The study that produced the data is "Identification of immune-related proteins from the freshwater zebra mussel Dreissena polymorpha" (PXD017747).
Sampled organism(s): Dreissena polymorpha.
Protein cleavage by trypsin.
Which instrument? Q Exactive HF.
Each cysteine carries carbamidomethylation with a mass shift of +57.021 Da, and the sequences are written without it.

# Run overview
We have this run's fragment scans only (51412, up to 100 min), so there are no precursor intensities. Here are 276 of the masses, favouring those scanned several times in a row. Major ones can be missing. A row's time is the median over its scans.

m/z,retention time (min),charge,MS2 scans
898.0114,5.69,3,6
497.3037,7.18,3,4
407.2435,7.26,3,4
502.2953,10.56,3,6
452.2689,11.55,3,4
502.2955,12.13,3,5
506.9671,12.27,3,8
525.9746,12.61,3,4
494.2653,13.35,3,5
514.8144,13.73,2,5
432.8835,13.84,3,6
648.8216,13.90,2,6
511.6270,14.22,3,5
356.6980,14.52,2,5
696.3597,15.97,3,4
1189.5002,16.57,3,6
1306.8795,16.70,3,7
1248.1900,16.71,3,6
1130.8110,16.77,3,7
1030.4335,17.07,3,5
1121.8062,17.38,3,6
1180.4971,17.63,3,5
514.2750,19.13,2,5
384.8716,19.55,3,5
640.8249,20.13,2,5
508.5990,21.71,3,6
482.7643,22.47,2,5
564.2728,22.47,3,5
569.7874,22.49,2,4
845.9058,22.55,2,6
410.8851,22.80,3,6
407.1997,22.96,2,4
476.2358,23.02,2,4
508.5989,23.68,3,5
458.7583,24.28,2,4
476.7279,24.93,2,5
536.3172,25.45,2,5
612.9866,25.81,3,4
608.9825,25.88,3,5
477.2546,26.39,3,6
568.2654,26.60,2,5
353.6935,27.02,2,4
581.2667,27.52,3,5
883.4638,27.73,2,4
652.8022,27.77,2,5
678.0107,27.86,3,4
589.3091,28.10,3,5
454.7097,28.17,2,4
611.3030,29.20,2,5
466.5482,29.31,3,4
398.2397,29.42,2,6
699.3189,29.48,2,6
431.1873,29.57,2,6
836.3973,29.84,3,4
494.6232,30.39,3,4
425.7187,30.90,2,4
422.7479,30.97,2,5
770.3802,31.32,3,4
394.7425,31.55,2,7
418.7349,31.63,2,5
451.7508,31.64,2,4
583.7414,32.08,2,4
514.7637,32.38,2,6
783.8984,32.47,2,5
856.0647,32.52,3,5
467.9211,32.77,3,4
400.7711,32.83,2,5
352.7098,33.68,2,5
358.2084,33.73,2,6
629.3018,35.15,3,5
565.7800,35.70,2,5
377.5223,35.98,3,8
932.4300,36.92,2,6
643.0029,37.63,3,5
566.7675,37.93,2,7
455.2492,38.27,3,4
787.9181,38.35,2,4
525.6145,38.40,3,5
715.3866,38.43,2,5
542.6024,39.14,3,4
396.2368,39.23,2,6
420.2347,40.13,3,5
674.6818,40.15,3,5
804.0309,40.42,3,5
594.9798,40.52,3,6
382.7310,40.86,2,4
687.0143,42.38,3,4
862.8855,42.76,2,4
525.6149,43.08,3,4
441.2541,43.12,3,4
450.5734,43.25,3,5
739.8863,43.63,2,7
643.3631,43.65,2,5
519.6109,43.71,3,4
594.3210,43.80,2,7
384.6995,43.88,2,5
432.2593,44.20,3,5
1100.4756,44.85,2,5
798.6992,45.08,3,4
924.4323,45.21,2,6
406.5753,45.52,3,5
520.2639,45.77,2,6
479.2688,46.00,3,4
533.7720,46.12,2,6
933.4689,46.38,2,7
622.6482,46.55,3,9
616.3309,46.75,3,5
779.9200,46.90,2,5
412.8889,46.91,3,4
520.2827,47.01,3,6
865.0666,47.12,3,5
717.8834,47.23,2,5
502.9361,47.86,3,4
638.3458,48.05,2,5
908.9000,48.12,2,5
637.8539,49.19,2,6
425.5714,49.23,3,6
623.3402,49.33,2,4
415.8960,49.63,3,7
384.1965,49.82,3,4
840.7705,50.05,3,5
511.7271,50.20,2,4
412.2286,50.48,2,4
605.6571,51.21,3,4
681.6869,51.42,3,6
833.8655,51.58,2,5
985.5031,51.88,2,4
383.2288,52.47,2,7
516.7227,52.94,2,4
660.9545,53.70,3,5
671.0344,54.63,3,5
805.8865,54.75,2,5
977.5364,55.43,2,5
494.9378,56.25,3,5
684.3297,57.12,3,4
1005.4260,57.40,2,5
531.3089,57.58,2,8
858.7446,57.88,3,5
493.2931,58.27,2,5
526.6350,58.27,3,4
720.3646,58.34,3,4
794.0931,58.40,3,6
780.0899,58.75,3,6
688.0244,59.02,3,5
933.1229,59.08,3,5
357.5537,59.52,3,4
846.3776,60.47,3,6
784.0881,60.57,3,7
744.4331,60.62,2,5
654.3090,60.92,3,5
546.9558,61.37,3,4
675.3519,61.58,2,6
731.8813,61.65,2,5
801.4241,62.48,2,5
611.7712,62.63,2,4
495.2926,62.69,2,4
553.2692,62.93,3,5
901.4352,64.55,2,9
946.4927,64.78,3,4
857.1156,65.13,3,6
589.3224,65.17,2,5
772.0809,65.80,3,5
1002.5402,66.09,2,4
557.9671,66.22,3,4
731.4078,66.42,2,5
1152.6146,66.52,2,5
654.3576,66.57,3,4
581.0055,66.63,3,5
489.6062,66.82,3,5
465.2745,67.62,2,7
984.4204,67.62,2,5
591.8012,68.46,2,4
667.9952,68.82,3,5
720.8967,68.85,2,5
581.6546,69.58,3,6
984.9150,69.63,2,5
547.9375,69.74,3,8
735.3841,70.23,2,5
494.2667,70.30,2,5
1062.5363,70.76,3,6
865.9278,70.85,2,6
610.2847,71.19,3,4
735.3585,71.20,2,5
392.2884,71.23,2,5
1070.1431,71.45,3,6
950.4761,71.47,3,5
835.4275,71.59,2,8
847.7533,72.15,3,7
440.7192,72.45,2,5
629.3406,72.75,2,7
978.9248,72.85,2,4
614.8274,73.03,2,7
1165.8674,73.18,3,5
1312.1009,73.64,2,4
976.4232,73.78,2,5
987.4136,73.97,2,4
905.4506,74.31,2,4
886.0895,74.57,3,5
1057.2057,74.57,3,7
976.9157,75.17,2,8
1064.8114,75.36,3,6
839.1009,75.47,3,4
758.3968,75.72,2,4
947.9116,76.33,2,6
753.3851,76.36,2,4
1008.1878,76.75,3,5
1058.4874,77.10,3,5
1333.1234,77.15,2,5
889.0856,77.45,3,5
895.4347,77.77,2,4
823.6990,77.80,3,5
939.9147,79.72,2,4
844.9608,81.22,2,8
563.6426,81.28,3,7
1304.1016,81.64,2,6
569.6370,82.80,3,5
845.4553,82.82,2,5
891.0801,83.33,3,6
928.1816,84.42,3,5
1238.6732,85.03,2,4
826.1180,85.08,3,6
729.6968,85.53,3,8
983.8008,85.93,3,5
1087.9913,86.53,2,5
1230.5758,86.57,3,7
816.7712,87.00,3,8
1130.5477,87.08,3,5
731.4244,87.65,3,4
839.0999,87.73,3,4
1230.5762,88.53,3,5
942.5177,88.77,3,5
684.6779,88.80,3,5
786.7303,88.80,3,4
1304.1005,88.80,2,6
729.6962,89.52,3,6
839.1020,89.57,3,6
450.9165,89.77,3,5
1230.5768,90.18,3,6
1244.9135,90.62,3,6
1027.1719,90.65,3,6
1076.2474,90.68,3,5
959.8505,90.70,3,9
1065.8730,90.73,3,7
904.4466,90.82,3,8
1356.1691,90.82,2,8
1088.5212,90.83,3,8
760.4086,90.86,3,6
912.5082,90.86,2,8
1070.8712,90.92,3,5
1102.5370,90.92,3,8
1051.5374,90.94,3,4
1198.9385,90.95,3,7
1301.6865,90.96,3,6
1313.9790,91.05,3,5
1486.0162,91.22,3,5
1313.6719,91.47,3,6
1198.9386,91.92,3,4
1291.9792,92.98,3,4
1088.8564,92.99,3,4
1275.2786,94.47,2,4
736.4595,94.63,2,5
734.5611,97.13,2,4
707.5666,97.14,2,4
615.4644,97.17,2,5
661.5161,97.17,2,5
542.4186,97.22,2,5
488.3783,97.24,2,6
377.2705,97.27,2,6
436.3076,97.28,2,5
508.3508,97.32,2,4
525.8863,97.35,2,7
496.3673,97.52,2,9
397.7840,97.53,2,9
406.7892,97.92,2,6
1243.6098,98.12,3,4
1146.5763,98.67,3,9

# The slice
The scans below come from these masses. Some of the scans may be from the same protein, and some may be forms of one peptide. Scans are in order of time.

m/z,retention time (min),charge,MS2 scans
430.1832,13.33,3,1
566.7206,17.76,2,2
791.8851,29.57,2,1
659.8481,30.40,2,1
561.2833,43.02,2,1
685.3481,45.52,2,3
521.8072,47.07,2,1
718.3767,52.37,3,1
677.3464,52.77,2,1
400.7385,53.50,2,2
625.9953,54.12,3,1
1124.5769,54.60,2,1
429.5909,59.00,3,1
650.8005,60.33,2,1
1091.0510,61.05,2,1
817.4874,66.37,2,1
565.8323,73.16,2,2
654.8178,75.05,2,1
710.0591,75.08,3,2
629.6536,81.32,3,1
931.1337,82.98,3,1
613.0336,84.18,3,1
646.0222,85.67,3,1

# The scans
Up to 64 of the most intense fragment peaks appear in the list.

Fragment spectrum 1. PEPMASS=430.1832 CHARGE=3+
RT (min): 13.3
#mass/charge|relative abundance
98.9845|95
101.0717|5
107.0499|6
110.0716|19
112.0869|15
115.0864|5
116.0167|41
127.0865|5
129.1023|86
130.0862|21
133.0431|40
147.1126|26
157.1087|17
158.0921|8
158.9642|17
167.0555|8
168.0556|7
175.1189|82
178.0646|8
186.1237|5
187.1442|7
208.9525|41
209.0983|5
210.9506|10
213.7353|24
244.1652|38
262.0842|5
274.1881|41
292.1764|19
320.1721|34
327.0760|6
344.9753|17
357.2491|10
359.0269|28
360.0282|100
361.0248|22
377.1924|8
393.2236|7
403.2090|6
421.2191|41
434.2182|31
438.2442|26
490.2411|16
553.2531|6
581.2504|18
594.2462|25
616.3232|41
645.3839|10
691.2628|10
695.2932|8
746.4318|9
Candidate peptides:
#1 RYTCNCCVR [99%]
Source protein: DUF4773 domain-containing protein (DPMN_036378, A0A9D4RLE8)
Peak assignments: y1 (175.1189) | y2 (274.1881) | y3 (434.2182) | y4 (594.2462) | b2 (320.1721) | b3 (421.2191) | b4 (581.2504) | b5 (695.2932) | y1-H2O (157.1087) | y1-NH3 (158.0921) | y3-NH3++ (209.0983) | y5-NH3 (691.2628) | b3-H2O (403.2090) | a2 (292.1764) | a3 (393.2236) | a4 (553.2531) | R-NH3 immonium (112.0869) | C(cam) immonium (133.0431)

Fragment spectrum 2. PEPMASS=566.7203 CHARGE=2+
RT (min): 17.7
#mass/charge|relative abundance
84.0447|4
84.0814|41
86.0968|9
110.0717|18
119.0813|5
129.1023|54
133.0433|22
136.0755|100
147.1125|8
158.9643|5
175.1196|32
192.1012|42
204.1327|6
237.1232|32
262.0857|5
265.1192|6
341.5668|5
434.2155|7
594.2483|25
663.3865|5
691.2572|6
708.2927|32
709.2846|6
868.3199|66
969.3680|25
Compared with scan 1, this peptide measures about 156.10 Da lighter. The peaks in common include that scan's y1, y3 and y4. Moved by the same mass: scan 1's b3 to 265.1192 (b2 here).
Candidate peptides:
#1 YTCNCCVR [99%]
Source protein: DUF4773 domain-containing protein (DPMN_036378, A0A9D4RLE8)
Peak assignments: y1 (175.1196) | y3 (434.2155) | y4 (594.2483) | y5 (708.2927) | y6 (868.3199) | y7 (969.3680) | b2 (265.1192) | y5-NH3 (691.2572) | a2 (237.1232) | int. TC (262.0857) | C(cam) immonium (133.0433) | Y immonium (136.0755)

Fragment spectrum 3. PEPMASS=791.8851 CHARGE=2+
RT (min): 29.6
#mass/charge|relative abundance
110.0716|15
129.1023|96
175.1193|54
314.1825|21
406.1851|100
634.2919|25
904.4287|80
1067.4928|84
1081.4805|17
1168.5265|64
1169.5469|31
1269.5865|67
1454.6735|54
Candidate peptides:
#1 KGQTTYNGVIDCAR [99%]
Source protein: EF-hand domain-containing protein (DPMN_031890, A0A9D4RIF1)
Peak assignments: y1 (175.1193) | y3 (406.1851) | y5 (634.2919) | y8 (904.4287) | y9 (1067.4928) | y10 (1168.5265) | y11 (1269.5865) | y13 (1454.6735) | b3 (314.1825)

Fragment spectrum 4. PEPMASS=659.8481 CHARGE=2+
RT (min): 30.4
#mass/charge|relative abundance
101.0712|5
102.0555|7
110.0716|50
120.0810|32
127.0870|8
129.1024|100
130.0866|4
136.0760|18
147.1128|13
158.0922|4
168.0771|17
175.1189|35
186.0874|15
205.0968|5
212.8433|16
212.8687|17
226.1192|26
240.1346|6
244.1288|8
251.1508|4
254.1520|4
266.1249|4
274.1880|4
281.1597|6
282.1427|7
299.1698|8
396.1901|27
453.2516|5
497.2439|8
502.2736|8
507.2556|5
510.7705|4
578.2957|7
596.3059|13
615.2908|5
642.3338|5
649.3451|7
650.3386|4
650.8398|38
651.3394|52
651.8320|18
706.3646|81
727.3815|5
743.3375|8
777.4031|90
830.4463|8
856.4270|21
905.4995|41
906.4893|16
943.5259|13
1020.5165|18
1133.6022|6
Candidate peptides:
#1 QGLDKAGFNNVR [99%]
Source protein: galactosylceramidase (DPMN_165280, A0A9D4IUG5)
Peak assignments: y1 (175.1189) | y2 (274.1880) | y4 (502.2736) | y5 (649.3451) | y6 (706.3646) | y7 (777.4031) | y8 (905.4995) | y8++ (453.2516) | y9 (1020.5165) | y9++ (510.7705) | y10 (1133.6022) | b2 (186.0874) | b3 (299.1698) | b2-H2O (168.0771) | b3-H2O (281.1597) | b3-NH3 (282.1427) | b4-H2O (396.1901) | b6-NH3 (596.3059) | a1 (101.0712) | a2 (158.0922) | prec-H2O++ (650.8398) | prec-NH3++ (651.3394) | int. GF (205.0968) | int. DK (244.1288) | F immonium (120.0810)

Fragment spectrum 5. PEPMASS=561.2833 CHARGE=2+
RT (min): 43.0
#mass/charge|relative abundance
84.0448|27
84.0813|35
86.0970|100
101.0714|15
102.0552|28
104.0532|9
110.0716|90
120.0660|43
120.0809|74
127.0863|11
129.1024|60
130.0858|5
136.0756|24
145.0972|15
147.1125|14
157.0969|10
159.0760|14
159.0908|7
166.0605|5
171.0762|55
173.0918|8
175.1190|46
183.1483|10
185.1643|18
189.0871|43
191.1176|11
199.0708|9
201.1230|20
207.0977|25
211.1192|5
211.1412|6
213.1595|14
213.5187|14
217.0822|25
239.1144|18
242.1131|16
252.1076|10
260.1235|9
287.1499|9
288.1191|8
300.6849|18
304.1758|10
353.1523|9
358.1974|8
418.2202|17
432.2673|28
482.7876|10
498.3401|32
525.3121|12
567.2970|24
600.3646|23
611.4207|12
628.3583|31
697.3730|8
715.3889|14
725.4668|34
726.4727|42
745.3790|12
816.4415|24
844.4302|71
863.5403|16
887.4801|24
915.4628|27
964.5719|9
Candidate peptides:
#1 FRNPISEAST [99%]
Source protein: EF-hand domain-containing protein (DPMN_031890, A0A9D4RIF1)
Peak assignments: y1 (120.0660) | y2 (207.0977) | b2 (304.1758) | b3 (418.2202) | b5 (628.3583) | b6 (715.3889) | b6++ (358.1974) | b7 (844.4302) | b8 (915.4628) | y1-H2O (102.0552) | y2-H2O (189.0871) | y3-H2O (260.1235) | b2-NH3 (287.1499) | b6-H2O (697.3730) | a5 (600.3646) | a7 (816.4415) | a8 (887.4801) | int. SEA (288.1191) | E-H2O immonium (84.0448) | L/I immonium (86.0970) | F immonium (120.0809)

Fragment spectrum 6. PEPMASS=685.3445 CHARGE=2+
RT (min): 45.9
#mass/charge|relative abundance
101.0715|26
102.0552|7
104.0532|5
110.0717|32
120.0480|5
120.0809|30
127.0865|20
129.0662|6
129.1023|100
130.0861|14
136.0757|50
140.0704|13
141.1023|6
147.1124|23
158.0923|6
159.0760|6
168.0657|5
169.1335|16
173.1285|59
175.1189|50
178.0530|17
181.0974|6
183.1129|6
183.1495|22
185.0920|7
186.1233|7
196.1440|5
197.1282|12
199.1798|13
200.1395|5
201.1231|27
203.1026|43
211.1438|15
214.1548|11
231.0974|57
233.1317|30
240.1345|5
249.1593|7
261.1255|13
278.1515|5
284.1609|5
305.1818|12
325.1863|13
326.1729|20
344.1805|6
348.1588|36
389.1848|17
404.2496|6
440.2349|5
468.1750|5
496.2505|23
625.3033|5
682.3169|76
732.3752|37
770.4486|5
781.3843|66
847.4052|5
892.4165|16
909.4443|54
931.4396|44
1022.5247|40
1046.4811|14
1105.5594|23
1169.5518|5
Candidate peptides:
#1 TVM(+15.99)LQVGESAYR [99%]
Source protein: EF-hand domain-containing protein (DPMN_031890, A0A9D4RIF1)
Peak assignments: y1 (175.1189) | y4 (496.2505) | y6 (682.3169) | y7 (781.3843) | y8 (909.4443) | y9 (1022.5247) | y10 (1169.5518) | b2 (201.1231) | b3 (348.1588) | y1-NH3 (158.0923) | y8-NH3 (892.4165) | y10-CH4SO (1105.5594) | b2-H2O (183.1129) | b3-CH4SO (284.1609) | a2 (173.1285) | int. M(+15.99)LQ (389.1848) | Q immonium (101.0715) | E immonium (102.0552) | M immonium (104.0532) | Y immonium (136.0757)

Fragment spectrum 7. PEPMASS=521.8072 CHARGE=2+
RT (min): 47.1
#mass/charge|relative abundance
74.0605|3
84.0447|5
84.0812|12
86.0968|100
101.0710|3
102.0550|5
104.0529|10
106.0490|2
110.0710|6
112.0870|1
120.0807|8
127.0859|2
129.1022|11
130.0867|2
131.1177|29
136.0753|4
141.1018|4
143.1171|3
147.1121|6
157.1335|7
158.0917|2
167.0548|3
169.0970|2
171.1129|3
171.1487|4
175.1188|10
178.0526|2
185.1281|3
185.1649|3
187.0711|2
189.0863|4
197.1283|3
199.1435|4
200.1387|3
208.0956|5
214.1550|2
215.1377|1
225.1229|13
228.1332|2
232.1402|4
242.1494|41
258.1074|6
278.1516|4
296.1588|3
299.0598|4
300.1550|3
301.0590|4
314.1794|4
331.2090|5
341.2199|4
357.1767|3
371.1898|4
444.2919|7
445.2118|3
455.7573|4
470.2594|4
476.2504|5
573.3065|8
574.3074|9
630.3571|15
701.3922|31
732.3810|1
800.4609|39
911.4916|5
Candidate peptides:
#1 LQVAGEIVGR via the M+1 peak [99%]
Source protein: EF-hand domain-containing protein (DPMN_031890, A0A9D4RIF1)
Peak assignments: y1 (175.1188) | y2 (232.1402) | y3 (331.2090) | y4 (444.2919) | y6 (630.3571) | y7 (701.3922) | y8 (800.4609) | b2 (242.1494) | b3 (341.2199) | y1-NH3 (158.0917) | y3-NH3 (314.1794) | y9-NH3 (911.4916) | y9-H2O++ (455.7573) | b2-NH3 (225.1229) | a2 (214.1550) | int. VA-CO (143.1171) | int. VA (171.1129) | int. GE (187.0711) | int. QV-CO (200.1387) | int. QV (228.1332) | int. AGE (258.1074) | int. GEI (300.1550) | int. VAGE (357.1767) | int. AGEI (371.1898) | E-H2O immonium (84.0447) | L/I immonium (86.0968) | Q immonium (101.0710) | E immonium (102.0550) | R-NH3 immonium (112.0870)

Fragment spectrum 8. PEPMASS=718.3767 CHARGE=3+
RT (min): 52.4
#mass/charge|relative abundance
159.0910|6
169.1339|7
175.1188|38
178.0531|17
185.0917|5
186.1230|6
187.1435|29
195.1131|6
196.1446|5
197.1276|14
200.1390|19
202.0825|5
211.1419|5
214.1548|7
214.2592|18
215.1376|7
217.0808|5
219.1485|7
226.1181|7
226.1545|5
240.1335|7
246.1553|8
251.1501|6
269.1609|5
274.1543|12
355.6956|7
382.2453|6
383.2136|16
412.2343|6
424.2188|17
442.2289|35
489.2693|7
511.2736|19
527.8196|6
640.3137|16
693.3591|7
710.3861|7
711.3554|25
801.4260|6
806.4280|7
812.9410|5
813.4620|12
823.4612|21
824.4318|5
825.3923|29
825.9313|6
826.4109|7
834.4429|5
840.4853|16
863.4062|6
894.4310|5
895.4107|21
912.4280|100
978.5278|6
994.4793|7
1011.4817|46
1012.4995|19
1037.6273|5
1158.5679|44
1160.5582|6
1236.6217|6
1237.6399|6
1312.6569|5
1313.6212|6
Candidate peptides: no confident match

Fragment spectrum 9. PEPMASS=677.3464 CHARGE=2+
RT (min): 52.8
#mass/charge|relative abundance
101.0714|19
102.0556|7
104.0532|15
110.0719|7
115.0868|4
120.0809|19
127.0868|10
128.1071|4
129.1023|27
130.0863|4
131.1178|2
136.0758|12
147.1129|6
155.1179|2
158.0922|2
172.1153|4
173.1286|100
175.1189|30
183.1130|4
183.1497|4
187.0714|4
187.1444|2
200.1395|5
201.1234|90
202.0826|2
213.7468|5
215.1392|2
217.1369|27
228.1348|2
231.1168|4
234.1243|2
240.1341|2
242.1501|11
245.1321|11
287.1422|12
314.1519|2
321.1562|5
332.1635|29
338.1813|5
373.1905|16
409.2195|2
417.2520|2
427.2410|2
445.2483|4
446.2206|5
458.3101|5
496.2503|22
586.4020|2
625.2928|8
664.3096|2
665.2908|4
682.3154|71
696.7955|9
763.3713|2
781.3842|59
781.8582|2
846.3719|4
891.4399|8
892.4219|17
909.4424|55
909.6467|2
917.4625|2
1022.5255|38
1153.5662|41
Against scan 6, the neutral mass is about 16.00 Da lighter. Recurring here: that scan's b2, y1, y4, y6, y7, y8 and y9. Moved by the same mass: that scan's b3 to 332.1635, y10 to 1153.5662.
Candidate peptides:
#1 TVMLQVGESAYR [99%]
Source protein: EF-hand domain-containing protein (DPMN_031890, A0A9D4RIF1)
Peak assignments: y1 (175.1189) | y2 (338.1813) | y3 (409.2195) | y4 (496.2503) | y5 (625.2928) | y6 (682.3154) | y7 (781.3842) | y8 (909.4424) | y9 (1022.5255) | y10 (1153.5662) | b2 (201.1234) | b3 (332.1635) | b4 (445.2483) | y1-NH3 (158.0922) | y2-NH3 (321.1562) | y6-H2O (664.3096) | y6-NH3 (665.2908) | y7-H2O (763.3713) | y8-H2O (891.4399) | y8-NH3 (892.4219) | y8-H2O++ (446.2206) | b2-H2O (183.1130) | b3-H2O (314.1519) | b4-H2O (427.2410) | a2 (173.1286) | a4 (417.2520) | int. GE (187.0714) | int. QV-CO (200.1395) | int. ML-CO (217.1369) | int. QV (228.1348) | int. VM (231.1168) | int. LQ (242.1501) | int. ML (245.1321) | int. MLQ (373.1905) | Q immonium (101.0714) | E immonium (102.0556) | M immonium (104.0532) | Y immonium (136.0758)

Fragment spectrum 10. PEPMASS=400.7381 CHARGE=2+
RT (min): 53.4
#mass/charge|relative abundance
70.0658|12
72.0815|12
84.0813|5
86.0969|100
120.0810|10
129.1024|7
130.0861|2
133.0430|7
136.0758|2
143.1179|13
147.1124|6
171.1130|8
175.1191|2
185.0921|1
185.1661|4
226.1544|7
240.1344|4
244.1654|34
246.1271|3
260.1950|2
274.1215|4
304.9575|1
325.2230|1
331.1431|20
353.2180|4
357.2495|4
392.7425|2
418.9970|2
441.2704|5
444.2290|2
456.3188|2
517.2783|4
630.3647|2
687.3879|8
Candidate peptides:
#1 LGLCLPK [99%]
Source protein: EF-hand domain-containing protein (DPMN_031890, A0A9D4RIF1)
Peak assignments: y1 (147.1124) | y2 (244.1654) | y3 (357.2495) | y4 (517.2783) | y5 (630.3647) | y6 (687.3879) | b2 (171.1130) | b4 (444.2290) | y1-H2O (129.1024) | y1-NH3 (130.0861) | y2-H2O (226.1544) | a2 (143.1179) | int. LC-CO (246.1271) | int. LC (274.1215) | int. GLC (331.1431) | P immonium (70.0658) | K-NH3 immonium (84.0813) | L/I immonium (86.0969) | C(cam) immonium (133.0430)

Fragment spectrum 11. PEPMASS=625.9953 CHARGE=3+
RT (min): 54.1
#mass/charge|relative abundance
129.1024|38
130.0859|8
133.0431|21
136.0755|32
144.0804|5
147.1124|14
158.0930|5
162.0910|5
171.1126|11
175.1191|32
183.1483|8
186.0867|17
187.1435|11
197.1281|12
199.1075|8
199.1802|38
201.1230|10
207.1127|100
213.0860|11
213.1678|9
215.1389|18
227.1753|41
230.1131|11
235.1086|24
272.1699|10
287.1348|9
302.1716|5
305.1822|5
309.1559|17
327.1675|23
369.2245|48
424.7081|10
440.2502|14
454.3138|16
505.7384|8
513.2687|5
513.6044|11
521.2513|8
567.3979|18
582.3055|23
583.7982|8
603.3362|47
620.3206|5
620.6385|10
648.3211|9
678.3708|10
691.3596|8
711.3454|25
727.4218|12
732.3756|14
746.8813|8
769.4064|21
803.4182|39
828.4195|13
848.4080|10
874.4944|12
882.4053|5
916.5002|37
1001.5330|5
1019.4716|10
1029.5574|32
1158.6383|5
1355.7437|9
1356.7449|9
Candidate peptides:
#1 SFGQTPTQLLAEPHPPR [99%]
Source protein: Neurobeachin (DPMN_159519, A0A9D4ELK2)
Peak assignments: y1 (175.1191) | y2 (272.1699) | y3 (369.2245) | y5 (603.3362) | y5++ (302.1716) | y6 (732.3756) | y7 (803.4182) | y8 (916.5002) | y12 (1355.7437) | y12++ (678.3708) | b2 (235.1086) | y1-NH3 (158.0930) | a2 (207.1127) | prec-NH3+++ (620.3206) | int. GQT (287.1348) | int. QTP-H2O (309.1559) | int. QTP (327.1675) | int. PTQL (440.2502) | y12 isotope (1356.7449)

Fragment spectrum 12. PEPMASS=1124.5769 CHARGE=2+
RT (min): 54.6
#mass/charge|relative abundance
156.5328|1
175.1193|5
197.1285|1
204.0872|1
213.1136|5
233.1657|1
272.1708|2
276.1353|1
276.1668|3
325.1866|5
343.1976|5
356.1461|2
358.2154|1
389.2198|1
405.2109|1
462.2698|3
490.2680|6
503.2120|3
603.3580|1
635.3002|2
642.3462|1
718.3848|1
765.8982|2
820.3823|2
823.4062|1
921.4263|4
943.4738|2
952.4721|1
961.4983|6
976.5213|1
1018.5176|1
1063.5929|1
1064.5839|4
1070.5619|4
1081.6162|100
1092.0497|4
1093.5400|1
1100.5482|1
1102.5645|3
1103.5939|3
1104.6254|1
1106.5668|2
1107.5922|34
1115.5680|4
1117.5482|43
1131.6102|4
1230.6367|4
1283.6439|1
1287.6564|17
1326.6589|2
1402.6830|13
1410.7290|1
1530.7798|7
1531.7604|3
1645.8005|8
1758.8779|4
Candidate peptides:
#1 LTQFIDKDGLPVTGQTEETR [99%]
Source protein: Calcium/calmodulin-dependent protein kinase II association-domain domain-containing protein (DPMN_037043, A0A9D4MBW7)
Peak assignments: y1 (175.1193) | y2 (276.1668) | y3 (405.2109) | y5 (635.3002) | y7 (820.3823) | y8 (921.4263) | y10 (1117.5482) | y11 (1230.6367) | y12 (1287.6564) | y13 (1402.6830) | y14 (1530.7798) | y14++ (765.8982) | y15 (1645.8005) | y15++ (823.4062) | y16 (1758.8779) | b3 (343.1976) | b4 (490.2680) | b5 (603.3580) | b6 (718.3848) | b8 (961.4983) | b9 (1018.5176) | b10 (1131.6102) | b2-H2O (197.1285) | b3-H2O (325.1866) | a4 (462.2698) | prec-H2O++ (1115.5680) | int. QF (276.1353) | int. QFI (389.2198)

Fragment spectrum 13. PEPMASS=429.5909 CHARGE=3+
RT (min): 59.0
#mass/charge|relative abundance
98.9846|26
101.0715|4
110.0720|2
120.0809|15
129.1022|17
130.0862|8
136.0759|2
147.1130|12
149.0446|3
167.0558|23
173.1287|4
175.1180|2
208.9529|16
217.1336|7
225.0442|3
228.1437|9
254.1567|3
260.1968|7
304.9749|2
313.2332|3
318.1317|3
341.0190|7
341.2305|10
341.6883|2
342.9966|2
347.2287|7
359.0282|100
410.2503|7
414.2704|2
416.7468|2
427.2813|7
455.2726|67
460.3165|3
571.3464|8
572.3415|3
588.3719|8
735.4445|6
Candidate peptides:
#1 RALNPFQLSLK [99%]
Source protein: Large ribosomal subunit protein uL29 (DPMN_111794, A0A9D4KEH4)
Peak assignments: y1 (147.1130) | y2 (260.1968) | y3 (347.2287) | y4 (460.3165) | y5 (588.3719) | y6 (735.4445) | y7++ (416.7468) | b2 (228.1437) | b3 (341.2305) | b4 (455.2726) | y1-H2O (129.1022) | y1-NH3 (130.0862) | y5-NH3 (571.3464) | b6-NH3++ (341.6883) | a3 (313.2332) | a4 (427.2813) | Q immonium (101.0715) | F immonium (120.0809)

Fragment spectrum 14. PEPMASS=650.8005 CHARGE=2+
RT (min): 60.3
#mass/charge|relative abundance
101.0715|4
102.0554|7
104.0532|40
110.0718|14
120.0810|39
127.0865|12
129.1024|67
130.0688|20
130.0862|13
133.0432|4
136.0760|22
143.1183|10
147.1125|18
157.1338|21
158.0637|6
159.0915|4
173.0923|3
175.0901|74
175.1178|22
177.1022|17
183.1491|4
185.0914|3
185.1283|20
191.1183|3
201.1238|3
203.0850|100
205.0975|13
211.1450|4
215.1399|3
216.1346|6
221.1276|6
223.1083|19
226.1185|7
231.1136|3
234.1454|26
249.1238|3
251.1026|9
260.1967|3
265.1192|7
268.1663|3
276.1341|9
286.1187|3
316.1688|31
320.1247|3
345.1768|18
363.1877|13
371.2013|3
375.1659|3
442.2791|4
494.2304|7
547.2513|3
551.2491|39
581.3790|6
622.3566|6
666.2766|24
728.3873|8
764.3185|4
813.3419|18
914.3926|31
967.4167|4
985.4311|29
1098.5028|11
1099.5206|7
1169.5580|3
Candidate peptides:
#1 MALATFDGMESK [99%]
Source protein: EF-hand domain-containing protein (DPMN_031890, A0A9D4RIF1)
Peak assignments: y1 (147.1125) | y2 (234.1454) | y3 (363.1877) | y4 (494.2304) | y5 (551.2491) | y6 (666.2766) | y7 (813.3419) | y8 (914.3926) | y9 (985.4311) | y11 (1169.5580) | b2 (203.0850) | b3 (316.1688) | y1-H2O (129.1024) | y1-NH3 (130.0862) | y2-H2O (216.1346) | y3-H2O (345.1768) | y9-H2O (967.4167) | a2 (175.0901) | int. AL-CO (157.1338) | int. AT (173.0923) | int. AL (185.1283) | int. TF-CO (221.1276) | int. TF-H2O (231.1136) | int. TF (249.1238) | int. FDG (320.1247) | E immonium (102.0554) | M immonium (104.0532) | F immonium (120.0810)

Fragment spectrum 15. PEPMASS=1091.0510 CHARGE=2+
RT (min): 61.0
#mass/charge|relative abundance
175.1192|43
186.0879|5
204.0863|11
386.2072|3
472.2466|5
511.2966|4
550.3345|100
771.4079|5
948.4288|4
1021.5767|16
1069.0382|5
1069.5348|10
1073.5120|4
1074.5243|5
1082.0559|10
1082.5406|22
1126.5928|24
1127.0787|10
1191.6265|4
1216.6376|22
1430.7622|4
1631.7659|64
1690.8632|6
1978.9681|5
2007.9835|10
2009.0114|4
Candidate peptides:
#1 GQSNSPYTLPDRTVDYIVR [90%]
Source protein: galactosylceramidase (DPMN_165280, A0A9D4IUG5)
Peak assignments: y1 (175.1192) | y4 (550.3345) | y8 (1021.5767) | b2 (186.0879) | b15 (1631.7659) | y10-NH3 (1216.6376) | y12-NH3 (1430.7622) | y14-NH3 (1690.8632) | y17-NH3 (1978.9681) | prec-H2O++ (1082.0559) | prec-NH3++ (1082.5406)

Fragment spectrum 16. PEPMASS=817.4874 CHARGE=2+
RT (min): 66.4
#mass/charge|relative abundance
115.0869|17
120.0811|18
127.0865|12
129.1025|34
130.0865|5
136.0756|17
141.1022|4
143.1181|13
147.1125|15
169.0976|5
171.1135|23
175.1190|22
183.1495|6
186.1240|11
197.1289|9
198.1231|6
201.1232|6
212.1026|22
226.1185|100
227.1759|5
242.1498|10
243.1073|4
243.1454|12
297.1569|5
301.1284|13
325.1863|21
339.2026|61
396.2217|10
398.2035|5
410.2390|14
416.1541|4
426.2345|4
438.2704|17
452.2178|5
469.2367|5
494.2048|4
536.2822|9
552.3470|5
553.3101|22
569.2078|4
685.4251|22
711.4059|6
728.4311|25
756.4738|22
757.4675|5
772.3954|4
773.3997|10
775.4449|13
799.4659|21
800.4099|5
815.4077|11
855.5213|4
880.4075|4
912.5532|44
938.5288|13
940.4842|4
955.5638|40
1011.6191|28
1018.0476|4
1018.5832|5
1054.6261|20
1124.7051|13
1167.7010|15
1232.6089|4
Candidate peptides:
#1 GLAPQLVGVAPEK(+43.01)AIK [85%]
#2 another sequence or form [15%]
Source protein: EF-hand domain-containing protein (DPMN_031890, A0A9D4RIF1)
Peak assignments: y1 (147.1125) | y6 (728.4311) | y7 (799.4659) | y9 (955.5638) | y10 (1054.6261) | y11 (1167.7010) | b2 (171.1135) | b3 (242.1498) | b4 (339.2026) | y1-H2O (129.1025) | y1-NH3 (130.0865) | y6-NH3 (711.4059) | y9-NH3 (938.5288) | a2 (143.1181) | int. APQ (297.1569) | int. GVAP (325.1863) | int. PEK(+43.01) (398.2035) | int. LAPQ (410.2390) | int. PQLV (438.2704) | int. APEK(+43.01) (469.2367)

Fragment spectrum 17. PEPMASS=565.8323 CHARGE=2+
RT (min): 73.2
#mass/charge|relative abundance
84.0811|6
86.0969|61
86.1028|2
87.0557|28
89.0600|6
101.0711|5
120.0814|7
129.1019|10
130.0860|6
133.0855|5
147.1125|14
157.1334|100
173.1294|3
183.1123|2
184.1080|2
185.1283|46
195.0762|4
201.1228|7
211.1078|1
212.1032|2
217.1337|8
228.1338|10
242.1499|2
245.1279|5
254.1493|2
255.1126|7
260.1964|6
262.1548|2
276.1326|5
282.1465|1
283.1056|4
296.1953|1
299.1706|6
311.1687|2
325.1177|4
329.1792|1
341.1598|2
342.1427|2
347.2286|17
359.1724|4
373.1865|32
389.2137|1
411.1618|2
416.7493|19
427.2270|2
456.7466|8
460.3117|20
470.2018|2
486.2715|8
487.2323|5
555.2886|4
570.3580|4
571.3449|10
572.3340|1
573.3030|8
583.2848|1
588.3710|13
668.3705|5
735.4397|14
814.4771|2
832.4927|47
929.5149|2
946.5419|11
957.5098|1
Relative to scan 13, this peptide measures about 156.10 Da lighter. Shared peaks include scan 13's y1, y2, y3, y4, y5, y6 and y7++. Moved by the same mass: scan 13's b3 to 185.1283 (b2 here), b4 to 299.1706 (b3 here).
Candidate peptides:
#1 ALNPFQLSLK [99%]
Source protein: Large ribosomal subunit protein uL29 (DPMN_111794, A0A9D4KEH4)
Peak assignments: y1 (147.1125) | y2 (260.1964) | y3 (347.2286) | y4 (460.3117) | y5 (588.3710) | y6 (735.4397) | y7 (832.4927) | y7++ (416.7493) | y8 (946.5419) | b2 (185.1283) | b3 (299.1706) | y1-H2O (129.1019) | y1-NH3 (130.0860) | y5-H2O (570.3580) | y5-NH3 (571.3449) | y7-H2O (814.4771) | y8-NH3 (929.5149) | b3-NH3 (282.1465) | a2 (157.1334) | int. LS-CO (173.1294) | int. LS-H2O (183.1123) | int. NP-CO (184.1080) | int. LS (201.1228) | int. NP (212.1032) | int. PF-CO (217.1337) | int. LN (228.1338) | int. QL (242.1499) | int. PF (245.1279) | int. FQ (276.1326) | int. QLS-H2O (311.1687) | int. QLS (329.1792) | int. NPF (359.1724) | int. PFQ (373.1865) | int. PFQL (486.2715) | int. NPFQ (487.2323) | int. PFQLS (573.3030) | K-NH3 immonium (84.0811) | L/I immonium (86.0969) | N immonium (87.0557) | Q immonium (101.0711) | F immonium (120.0814)

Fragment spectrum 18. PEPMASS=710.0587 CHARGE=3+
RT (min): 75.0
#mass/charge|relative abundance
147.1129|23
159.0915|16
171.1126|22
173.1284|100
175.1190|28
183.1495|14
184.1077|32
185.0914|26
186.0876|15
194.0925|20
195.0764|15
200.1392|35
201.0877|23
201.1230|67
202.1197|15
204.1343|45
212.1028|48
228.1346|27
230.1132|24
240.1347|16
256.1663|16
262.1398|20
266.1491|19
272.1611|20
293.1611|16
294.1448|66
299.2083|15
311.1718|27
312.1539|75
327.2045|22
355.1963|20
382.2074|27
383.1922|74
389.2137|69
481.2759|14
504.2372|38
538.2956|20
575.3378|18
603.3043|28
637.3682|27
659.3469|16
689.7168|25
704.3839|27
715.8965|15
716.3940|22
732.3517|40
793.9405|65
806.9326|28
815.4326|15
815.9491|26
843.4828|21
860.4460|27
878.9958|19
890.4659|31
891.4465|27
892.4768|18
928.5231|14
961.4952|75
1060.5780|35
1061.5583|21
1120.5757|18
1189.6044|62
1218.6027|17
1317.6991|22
Candidate peptides: no confident match

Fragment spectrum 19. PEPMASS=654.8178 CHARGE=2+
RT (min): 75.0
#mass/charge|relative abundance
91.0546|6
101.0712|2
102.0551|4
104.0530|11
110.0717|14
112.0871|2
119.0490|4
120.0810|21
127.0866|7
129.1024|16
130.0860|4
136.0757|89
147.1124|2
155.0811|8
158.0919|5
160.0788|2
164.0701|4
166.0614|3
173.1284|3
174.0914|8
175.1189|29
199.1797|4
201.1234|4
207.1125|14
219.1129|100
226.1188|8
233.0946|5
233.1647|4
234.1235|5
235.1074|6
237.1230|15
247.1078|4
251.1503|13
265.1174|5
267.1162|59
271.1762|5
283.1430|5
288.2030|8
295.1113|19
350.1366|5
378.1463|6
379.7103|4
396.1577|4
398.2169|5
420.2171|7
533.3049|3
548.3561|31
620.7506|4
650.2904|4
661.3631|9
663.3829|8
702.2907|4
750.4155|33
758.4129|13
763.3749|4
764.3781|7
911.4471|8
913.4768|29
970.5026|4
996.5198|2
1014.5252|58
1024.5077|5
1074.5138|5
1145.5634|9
Candidate peptides:
#1 YMTYSDFILR [99%]
Source protein: EF-hand domain-containing protein (DPMN_031890, A0A9D4RIF1)
Peak assignments: y1 (175.1189) | y2 (288.2030) | y4 (548.3561) | y5 (663.3829) | y6 (750.4155) | y7 (913.4768) | y8 (1014.5252) | y9 (1145.5634) | b2 (295.1113) | b3 (396.1577) | y1-NH3 (158.0919) | y2-NH3 (271.1762) | y8-H2O (996.5198) | b3-H2O (378.1463) | a2 (267.1162) | int. MT (233.0946) | int. TY-CO (237.1230) | int. TY-H2O (247.1078) | int. TY (265.1174) | int. SDF (350.1366) | M immonium (104.0530) | R-NH3 immonium (112.0871) | F immonium (120.0810) | Y immonium (136.0757)

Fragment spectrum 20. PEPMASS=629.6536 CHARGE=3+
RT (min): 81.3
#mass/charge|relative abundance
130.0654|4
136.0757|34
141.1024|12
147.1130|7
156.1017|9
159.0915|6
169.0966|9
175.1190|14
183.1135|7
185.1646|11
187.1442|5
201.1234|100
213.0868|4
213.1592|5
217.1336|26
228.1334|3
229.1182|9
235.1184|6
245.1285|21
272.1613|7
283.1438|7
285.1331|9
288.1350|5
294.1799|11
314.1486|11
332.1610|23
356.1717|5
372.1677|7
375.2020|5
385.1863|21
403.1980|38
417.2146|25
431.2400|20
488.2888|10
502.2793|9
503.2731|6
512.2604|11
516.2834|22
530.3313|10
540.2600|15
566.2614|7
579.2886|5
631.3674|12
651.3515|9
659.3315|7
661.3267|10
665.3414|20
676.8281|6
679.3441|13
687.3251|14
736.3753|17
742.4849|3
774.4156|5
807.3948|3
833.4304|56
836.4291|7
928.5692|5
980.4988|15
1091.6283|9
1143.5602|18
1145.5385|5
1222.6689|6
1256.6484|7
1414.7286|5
Candidate peptides:
#1 DIPFSAIYFPAYAHFK [99%]
Source protein: EF-hand domain-containing protein (DPMN_031890, A0A9D4RIF1)
Peak assignments: y1 (147.1130) | y2 (294.1799) | y3 (431.2400) | y4 (502.2793) | y5 (665.3414) | y6 (736.3753) | y7 (833.4304) | y7++ (417.2146) | y8 (980.4988) | y9 (1143.5602) | y10 (1256.6484) | y12 (1414.7286) | b2 (229.1182) | a2 (201.1234) | int. PA-CO (141.1024) | int. PA (169.0966) | int. PF-CO (217.1336) | int. PF (245.1285) | int. SAI (272.1613) | int. HF (285.1331) | int. PFS-H2O (314.1486) | int. PFS (332.1610) | int. AHF (356.1717) | int. YAH (372.1677) | int. PFSA (403.1980) | int. PFSAI (516.2834) | int. PAYAH (540.2600) | int. PFSAIY (679.3441) | int. PAYAHF (687.3251) | Y immonium (136.0757)

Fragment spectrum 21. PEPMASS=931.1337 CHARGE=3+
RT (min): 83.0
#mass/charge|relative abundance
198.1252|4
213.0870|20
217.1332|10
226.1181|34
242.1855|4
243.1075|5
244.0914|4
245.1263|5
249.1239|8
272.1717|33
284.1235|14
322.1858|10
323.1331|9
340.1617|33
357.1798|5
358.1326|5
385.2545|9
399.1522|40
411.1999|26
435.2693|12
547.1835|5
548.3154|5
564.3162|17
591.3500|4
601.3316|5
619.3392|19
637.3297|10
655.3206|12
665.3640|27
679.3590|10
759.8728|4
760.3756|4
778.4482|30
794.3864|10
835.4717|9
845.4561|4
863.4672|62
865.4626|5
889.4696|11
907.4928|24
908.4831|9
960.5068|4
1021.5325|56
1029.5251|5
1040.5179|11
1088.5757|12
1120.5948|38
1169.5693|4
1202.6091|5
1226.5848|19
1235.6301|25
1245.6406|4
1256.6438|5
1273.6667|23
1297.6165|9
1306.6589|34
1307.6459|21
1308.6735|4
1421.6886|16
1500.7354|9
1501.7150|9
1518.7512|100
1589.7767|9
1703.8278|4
Candidate peptides:
#1 KLTFEPFPQNAPDADVNELTELFR [99%]
Source protein: DUF4773 domain-containing protein (DPMN_036378, A0A9D4RLE8)
Peak assignments: y2 (322.1858) | y3 (435.2693) | y4 (564.3162) | y5 (665.3640) | y6 (778.4482) | y7 (907.4928) | y8 (1021.5325) | y9 (1120.5948) | y10 (1235.6301) | y11 (1306.6589) | y12 (1421.6886) | y13 (1518.7512) | y13++ (759.8728) | y14 (1589.7767) | y15 (1703.8278) | b2 (242.1855) | b5 (619.3392) | b7 (863.4672) | b8 (960.5068) | b9 (1088.5757) | b10 (1202.6091) | b11 (1273.6667) | b11++ (637.3297) | y7-H2O (889.4696) | y13-H2O (1500.7354) | y13-NH3 (1501.7150) | b5-H2O (601.3316) | b7-H2O (845.4561) | b11-NH3 (1256.6438) | b22-H2O++ (1226.5848) | a5 (591.3500) | a7 (835.4717) | int. PQ-CO (198.1252) | int. PD (213.0870) | int. PF-CO (217.1332) | int. PQ (226.1181) | int. QN (243.1075) | int. NE (244.0914) | int. PF (245.1263) | int. TF (249.1239) | int. APD (284.1235) | int. PQN (340.1617) | int. PDAD (399.1522) | int. PQNA (411.1999) | int. PFPQNA (655.3206) | y13++ isotope (760.3756)

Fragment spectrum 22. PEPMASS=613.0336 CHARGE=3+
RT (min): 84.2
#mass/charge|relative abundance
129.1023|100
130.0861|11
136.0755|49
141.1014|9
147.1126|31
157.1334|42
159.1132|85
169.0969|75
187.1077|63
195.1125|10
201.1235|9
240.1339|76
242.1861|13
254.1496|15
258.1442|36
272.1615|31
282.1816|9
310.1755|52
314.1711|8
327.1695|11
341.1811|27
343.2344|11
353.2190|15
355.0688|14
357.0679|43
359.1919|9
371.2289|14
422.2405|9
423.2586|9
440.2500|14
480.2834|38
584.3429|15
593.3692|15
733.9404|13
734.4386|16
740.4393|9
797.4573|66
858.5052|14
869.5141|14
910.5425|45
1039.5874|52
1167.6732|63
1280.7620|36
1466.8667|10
Candidate peptides:
#1 VSAISVIKELGFLGLYK [99%]
Source protein: EF-hand domain-containing protein (DPMN_031890, A0A9D4RIF1)
Peak assignments: y1 (147.1126) | y2 (310.1755) | y3 (423.2586) | y4 (480.2834) | y5 (593.3692) | y6 (740.4393) | y7 (797.4573) | y8 (910.5425) | y9 (1039.5874) | y10 (1167.6732) | y10++ (584.3429) | y11 (1280.7620) | y13 (1466.8667) | y13++ (733.9404) | y16++ (869.5141) | b2 (187.1077) | b3 (258.1442) | b4 (371.2289) | y1-H2O (129.1023) | y1-NH3 (130.0861) | b2-H2O (169.0969) | b3-H2O (240.1339) | b4-H2O (353.2190) | b5-H2O (440.2500) | a2 (159.1132) | a4 (343.2344) | int. IS (201.1235) | int. IK (242.1861) | int. SAI-H2O (254.1496) | int. SAI (272.1615) | int. SAIS (359.1919) | Y immonium (136.0755) | y13++ isotope (734.4386)

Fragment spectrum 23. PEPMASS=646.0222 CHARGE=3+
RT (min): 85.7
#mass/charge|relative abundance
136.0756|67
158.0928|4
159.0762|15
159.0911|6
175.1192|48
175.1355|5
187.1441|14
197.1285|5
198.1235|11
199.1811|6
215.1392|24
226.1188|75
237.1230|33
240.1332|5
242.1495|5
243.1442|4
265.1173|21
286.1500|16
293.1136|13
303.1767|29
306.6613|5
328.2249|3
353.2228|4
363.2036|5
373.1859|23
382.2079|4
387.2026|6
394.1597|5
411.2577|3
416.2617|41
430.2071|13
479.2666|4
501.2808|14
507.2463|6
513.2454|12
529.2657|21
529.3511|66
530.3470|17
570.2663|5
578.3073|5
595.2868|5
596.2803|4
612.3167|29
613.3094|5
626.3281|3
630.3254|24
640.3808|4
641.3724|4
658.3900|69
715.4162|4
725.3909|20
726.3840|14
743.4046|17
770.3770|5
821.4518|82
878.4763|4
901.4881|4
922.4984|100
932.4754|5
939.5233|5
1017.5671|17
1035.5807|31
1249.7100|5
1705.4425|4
Candidate peptides:
#1 SAPQFGVTLLTYELLQR [99%]
Source protein: EF-hand domain-containing protein (DPMN_031890, A0A9D4RIF1)
Peak assignments: y1 (175.1192) | y2 (303.1767) | y3 (416.2617) | y4 (529.3511) | y5 (658.3900) | y6 (821.4518) | y7 (922.4984) | y8 (1035.5807) | y10 (1249.7100) | b2 (159.0762) | b9 (901.4881) | y1-NH3 (158.0928) | y2-NH3 (286.1500) | y5-H2O (640.3808) | y8-H2O (1017.5671) | b5-H2O (513.2454) | b6-H2O (570.2663) | b8-H2O (770.3770) | int. TL-CO (187.1441) | int. TL-H2O (197.1285) | int. PQ-CO (198.1235) | int. TL (215.1392) | int. PQ (226.1188) | int. TY-CO (237.1230) | int. LQ (242.1495) | int. TY (265.1173) | int. YE (293.1136) | int. TLL (328.2249) | int. PQF (373.1859) | int. TYE (394.1597) | int. PQFG (430.2071) | int. LTYE (507.2463) | int. PQFGVT (630.3254) | Y immonium (136.0756)

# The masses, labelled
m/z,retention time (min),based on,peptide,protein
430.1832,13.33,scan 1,RYTCNCCVR,DUF4773 domain-containing protein (A0A9D4RLE8)
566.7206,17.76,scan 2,YTCNCCVR,DUF4773 domain-containing protein (A0A9D4RLE8)
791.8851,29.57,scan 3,KGQTTYNGVIDCAR,EF-hand domain-containing protein (A0A9D4RIF1)
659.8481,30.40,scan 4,QGLDKAGFNNVR,galactosylceramidase (A0A9D4IUG5)
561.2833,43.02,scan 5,FRNPISEAST,EF-hand domain-containing protein (A0A9D4RIF1)
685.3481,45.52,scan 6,TVM(+15.99)LQVGESAYR,EF-hand domain-containing protein (A0A9D4RIF1)
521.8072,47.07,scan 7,LQVAGEIVGR via the M+1 peak,EF-hand domain-containing protein (A0A9D4RIF1)
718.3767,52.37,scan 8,no label,-
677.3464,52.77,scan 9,TVMLQVGESAYR,EF-hand domain-containing protein (A0A9D4RIF1)
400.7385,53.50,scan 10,LGLCLPK,EF-hand domain-containing protein (A0A9D4RIF1)
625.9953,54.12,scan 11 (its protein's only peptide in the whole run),SFGQTPTQLLAEPHPPR,Neurobeachin (A0A9D4ELK2) (rests on one peptide)
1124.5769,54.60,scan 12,LTQFIDKDGLPVTGQTEETR,Calcium/calmodulin-dependent protein kinase II association-domain domain-containing protein (A0A9D4MBW7)
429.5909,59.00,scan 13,RALNPFQLSLK,Large ribosomal subunit protein uL29 (A0A9D4KEH4)
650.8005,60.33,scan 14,MALATFDGMESK,EF-hand domain-containing protein (A0A9D4RIF1)
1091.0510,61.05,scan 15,GQSNSPYTLPDRTVDYIVR,galactosylceramidase (A0A9D4IUG5)
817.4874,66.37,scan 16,GLAPQLVGVAPEK(+43.01)AIK,EF-hand domain-containing protein (A0A9D4RIF1)
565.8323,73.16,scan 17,ALNPFQLSLK,Large ribosomal subunit protein uL29 (A0A9D4KEH4)
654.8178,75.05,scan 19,YMTYSDFILR,EF-hand domain-containing protein (A0A9D4RIF1)
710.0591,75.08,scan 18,no label,-
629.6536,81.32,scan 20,DIPFSAIYFPAYAHFK,EF-hand domain-containing protein (A0A9D4RIF1)
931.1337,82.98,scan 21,KLTFEPFPQNAPDADVNELTELFR,DUF4773 domain-containing protein (A0A9D4RLE8)
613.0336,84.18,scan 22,VSAISVIKELGFLGLYK,EF-hand domain-containing protein (A0A9D4RIF1)
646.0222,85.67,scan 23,SAPQFGVTLLTYELLQR,EF-hand domain-containing protein (A0A9D4RIF1)

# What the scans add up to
- Scans 1, 2 and 21: 3 peptides of DUF4773 domain-containing protein (DPMN_036378, A0A9D4RLE8). These scans cover residues 100-108 and 235-258 of its 267 residues.
- Scans 3, 5, 6, 7, 9, 10, 14, 16, 19, 20, 22 and 23: 11 peptides of EF-hand domain-containing protein (DPMN_031890, A0A9D4RIF1). These scans cover residues 59-68, 355-366, 427-442, 490-499, 503-519, 528-543, 589-602, 624-640 and 677-705 of its 705 residues.
- Scans 4 and 15: 2 peptides of galactosylceramidase (DPMN_165280, A0A9D4IUG5). These scans cover residues 135-153 and 187-198 of its 672 residues.
- Scans 13 and 17: 2 peptides of Large ribosomal subunit protein uL29 (DPMN_111794, A0A9D4KEH4). These scans cover residues 95-105 of its 125 residues.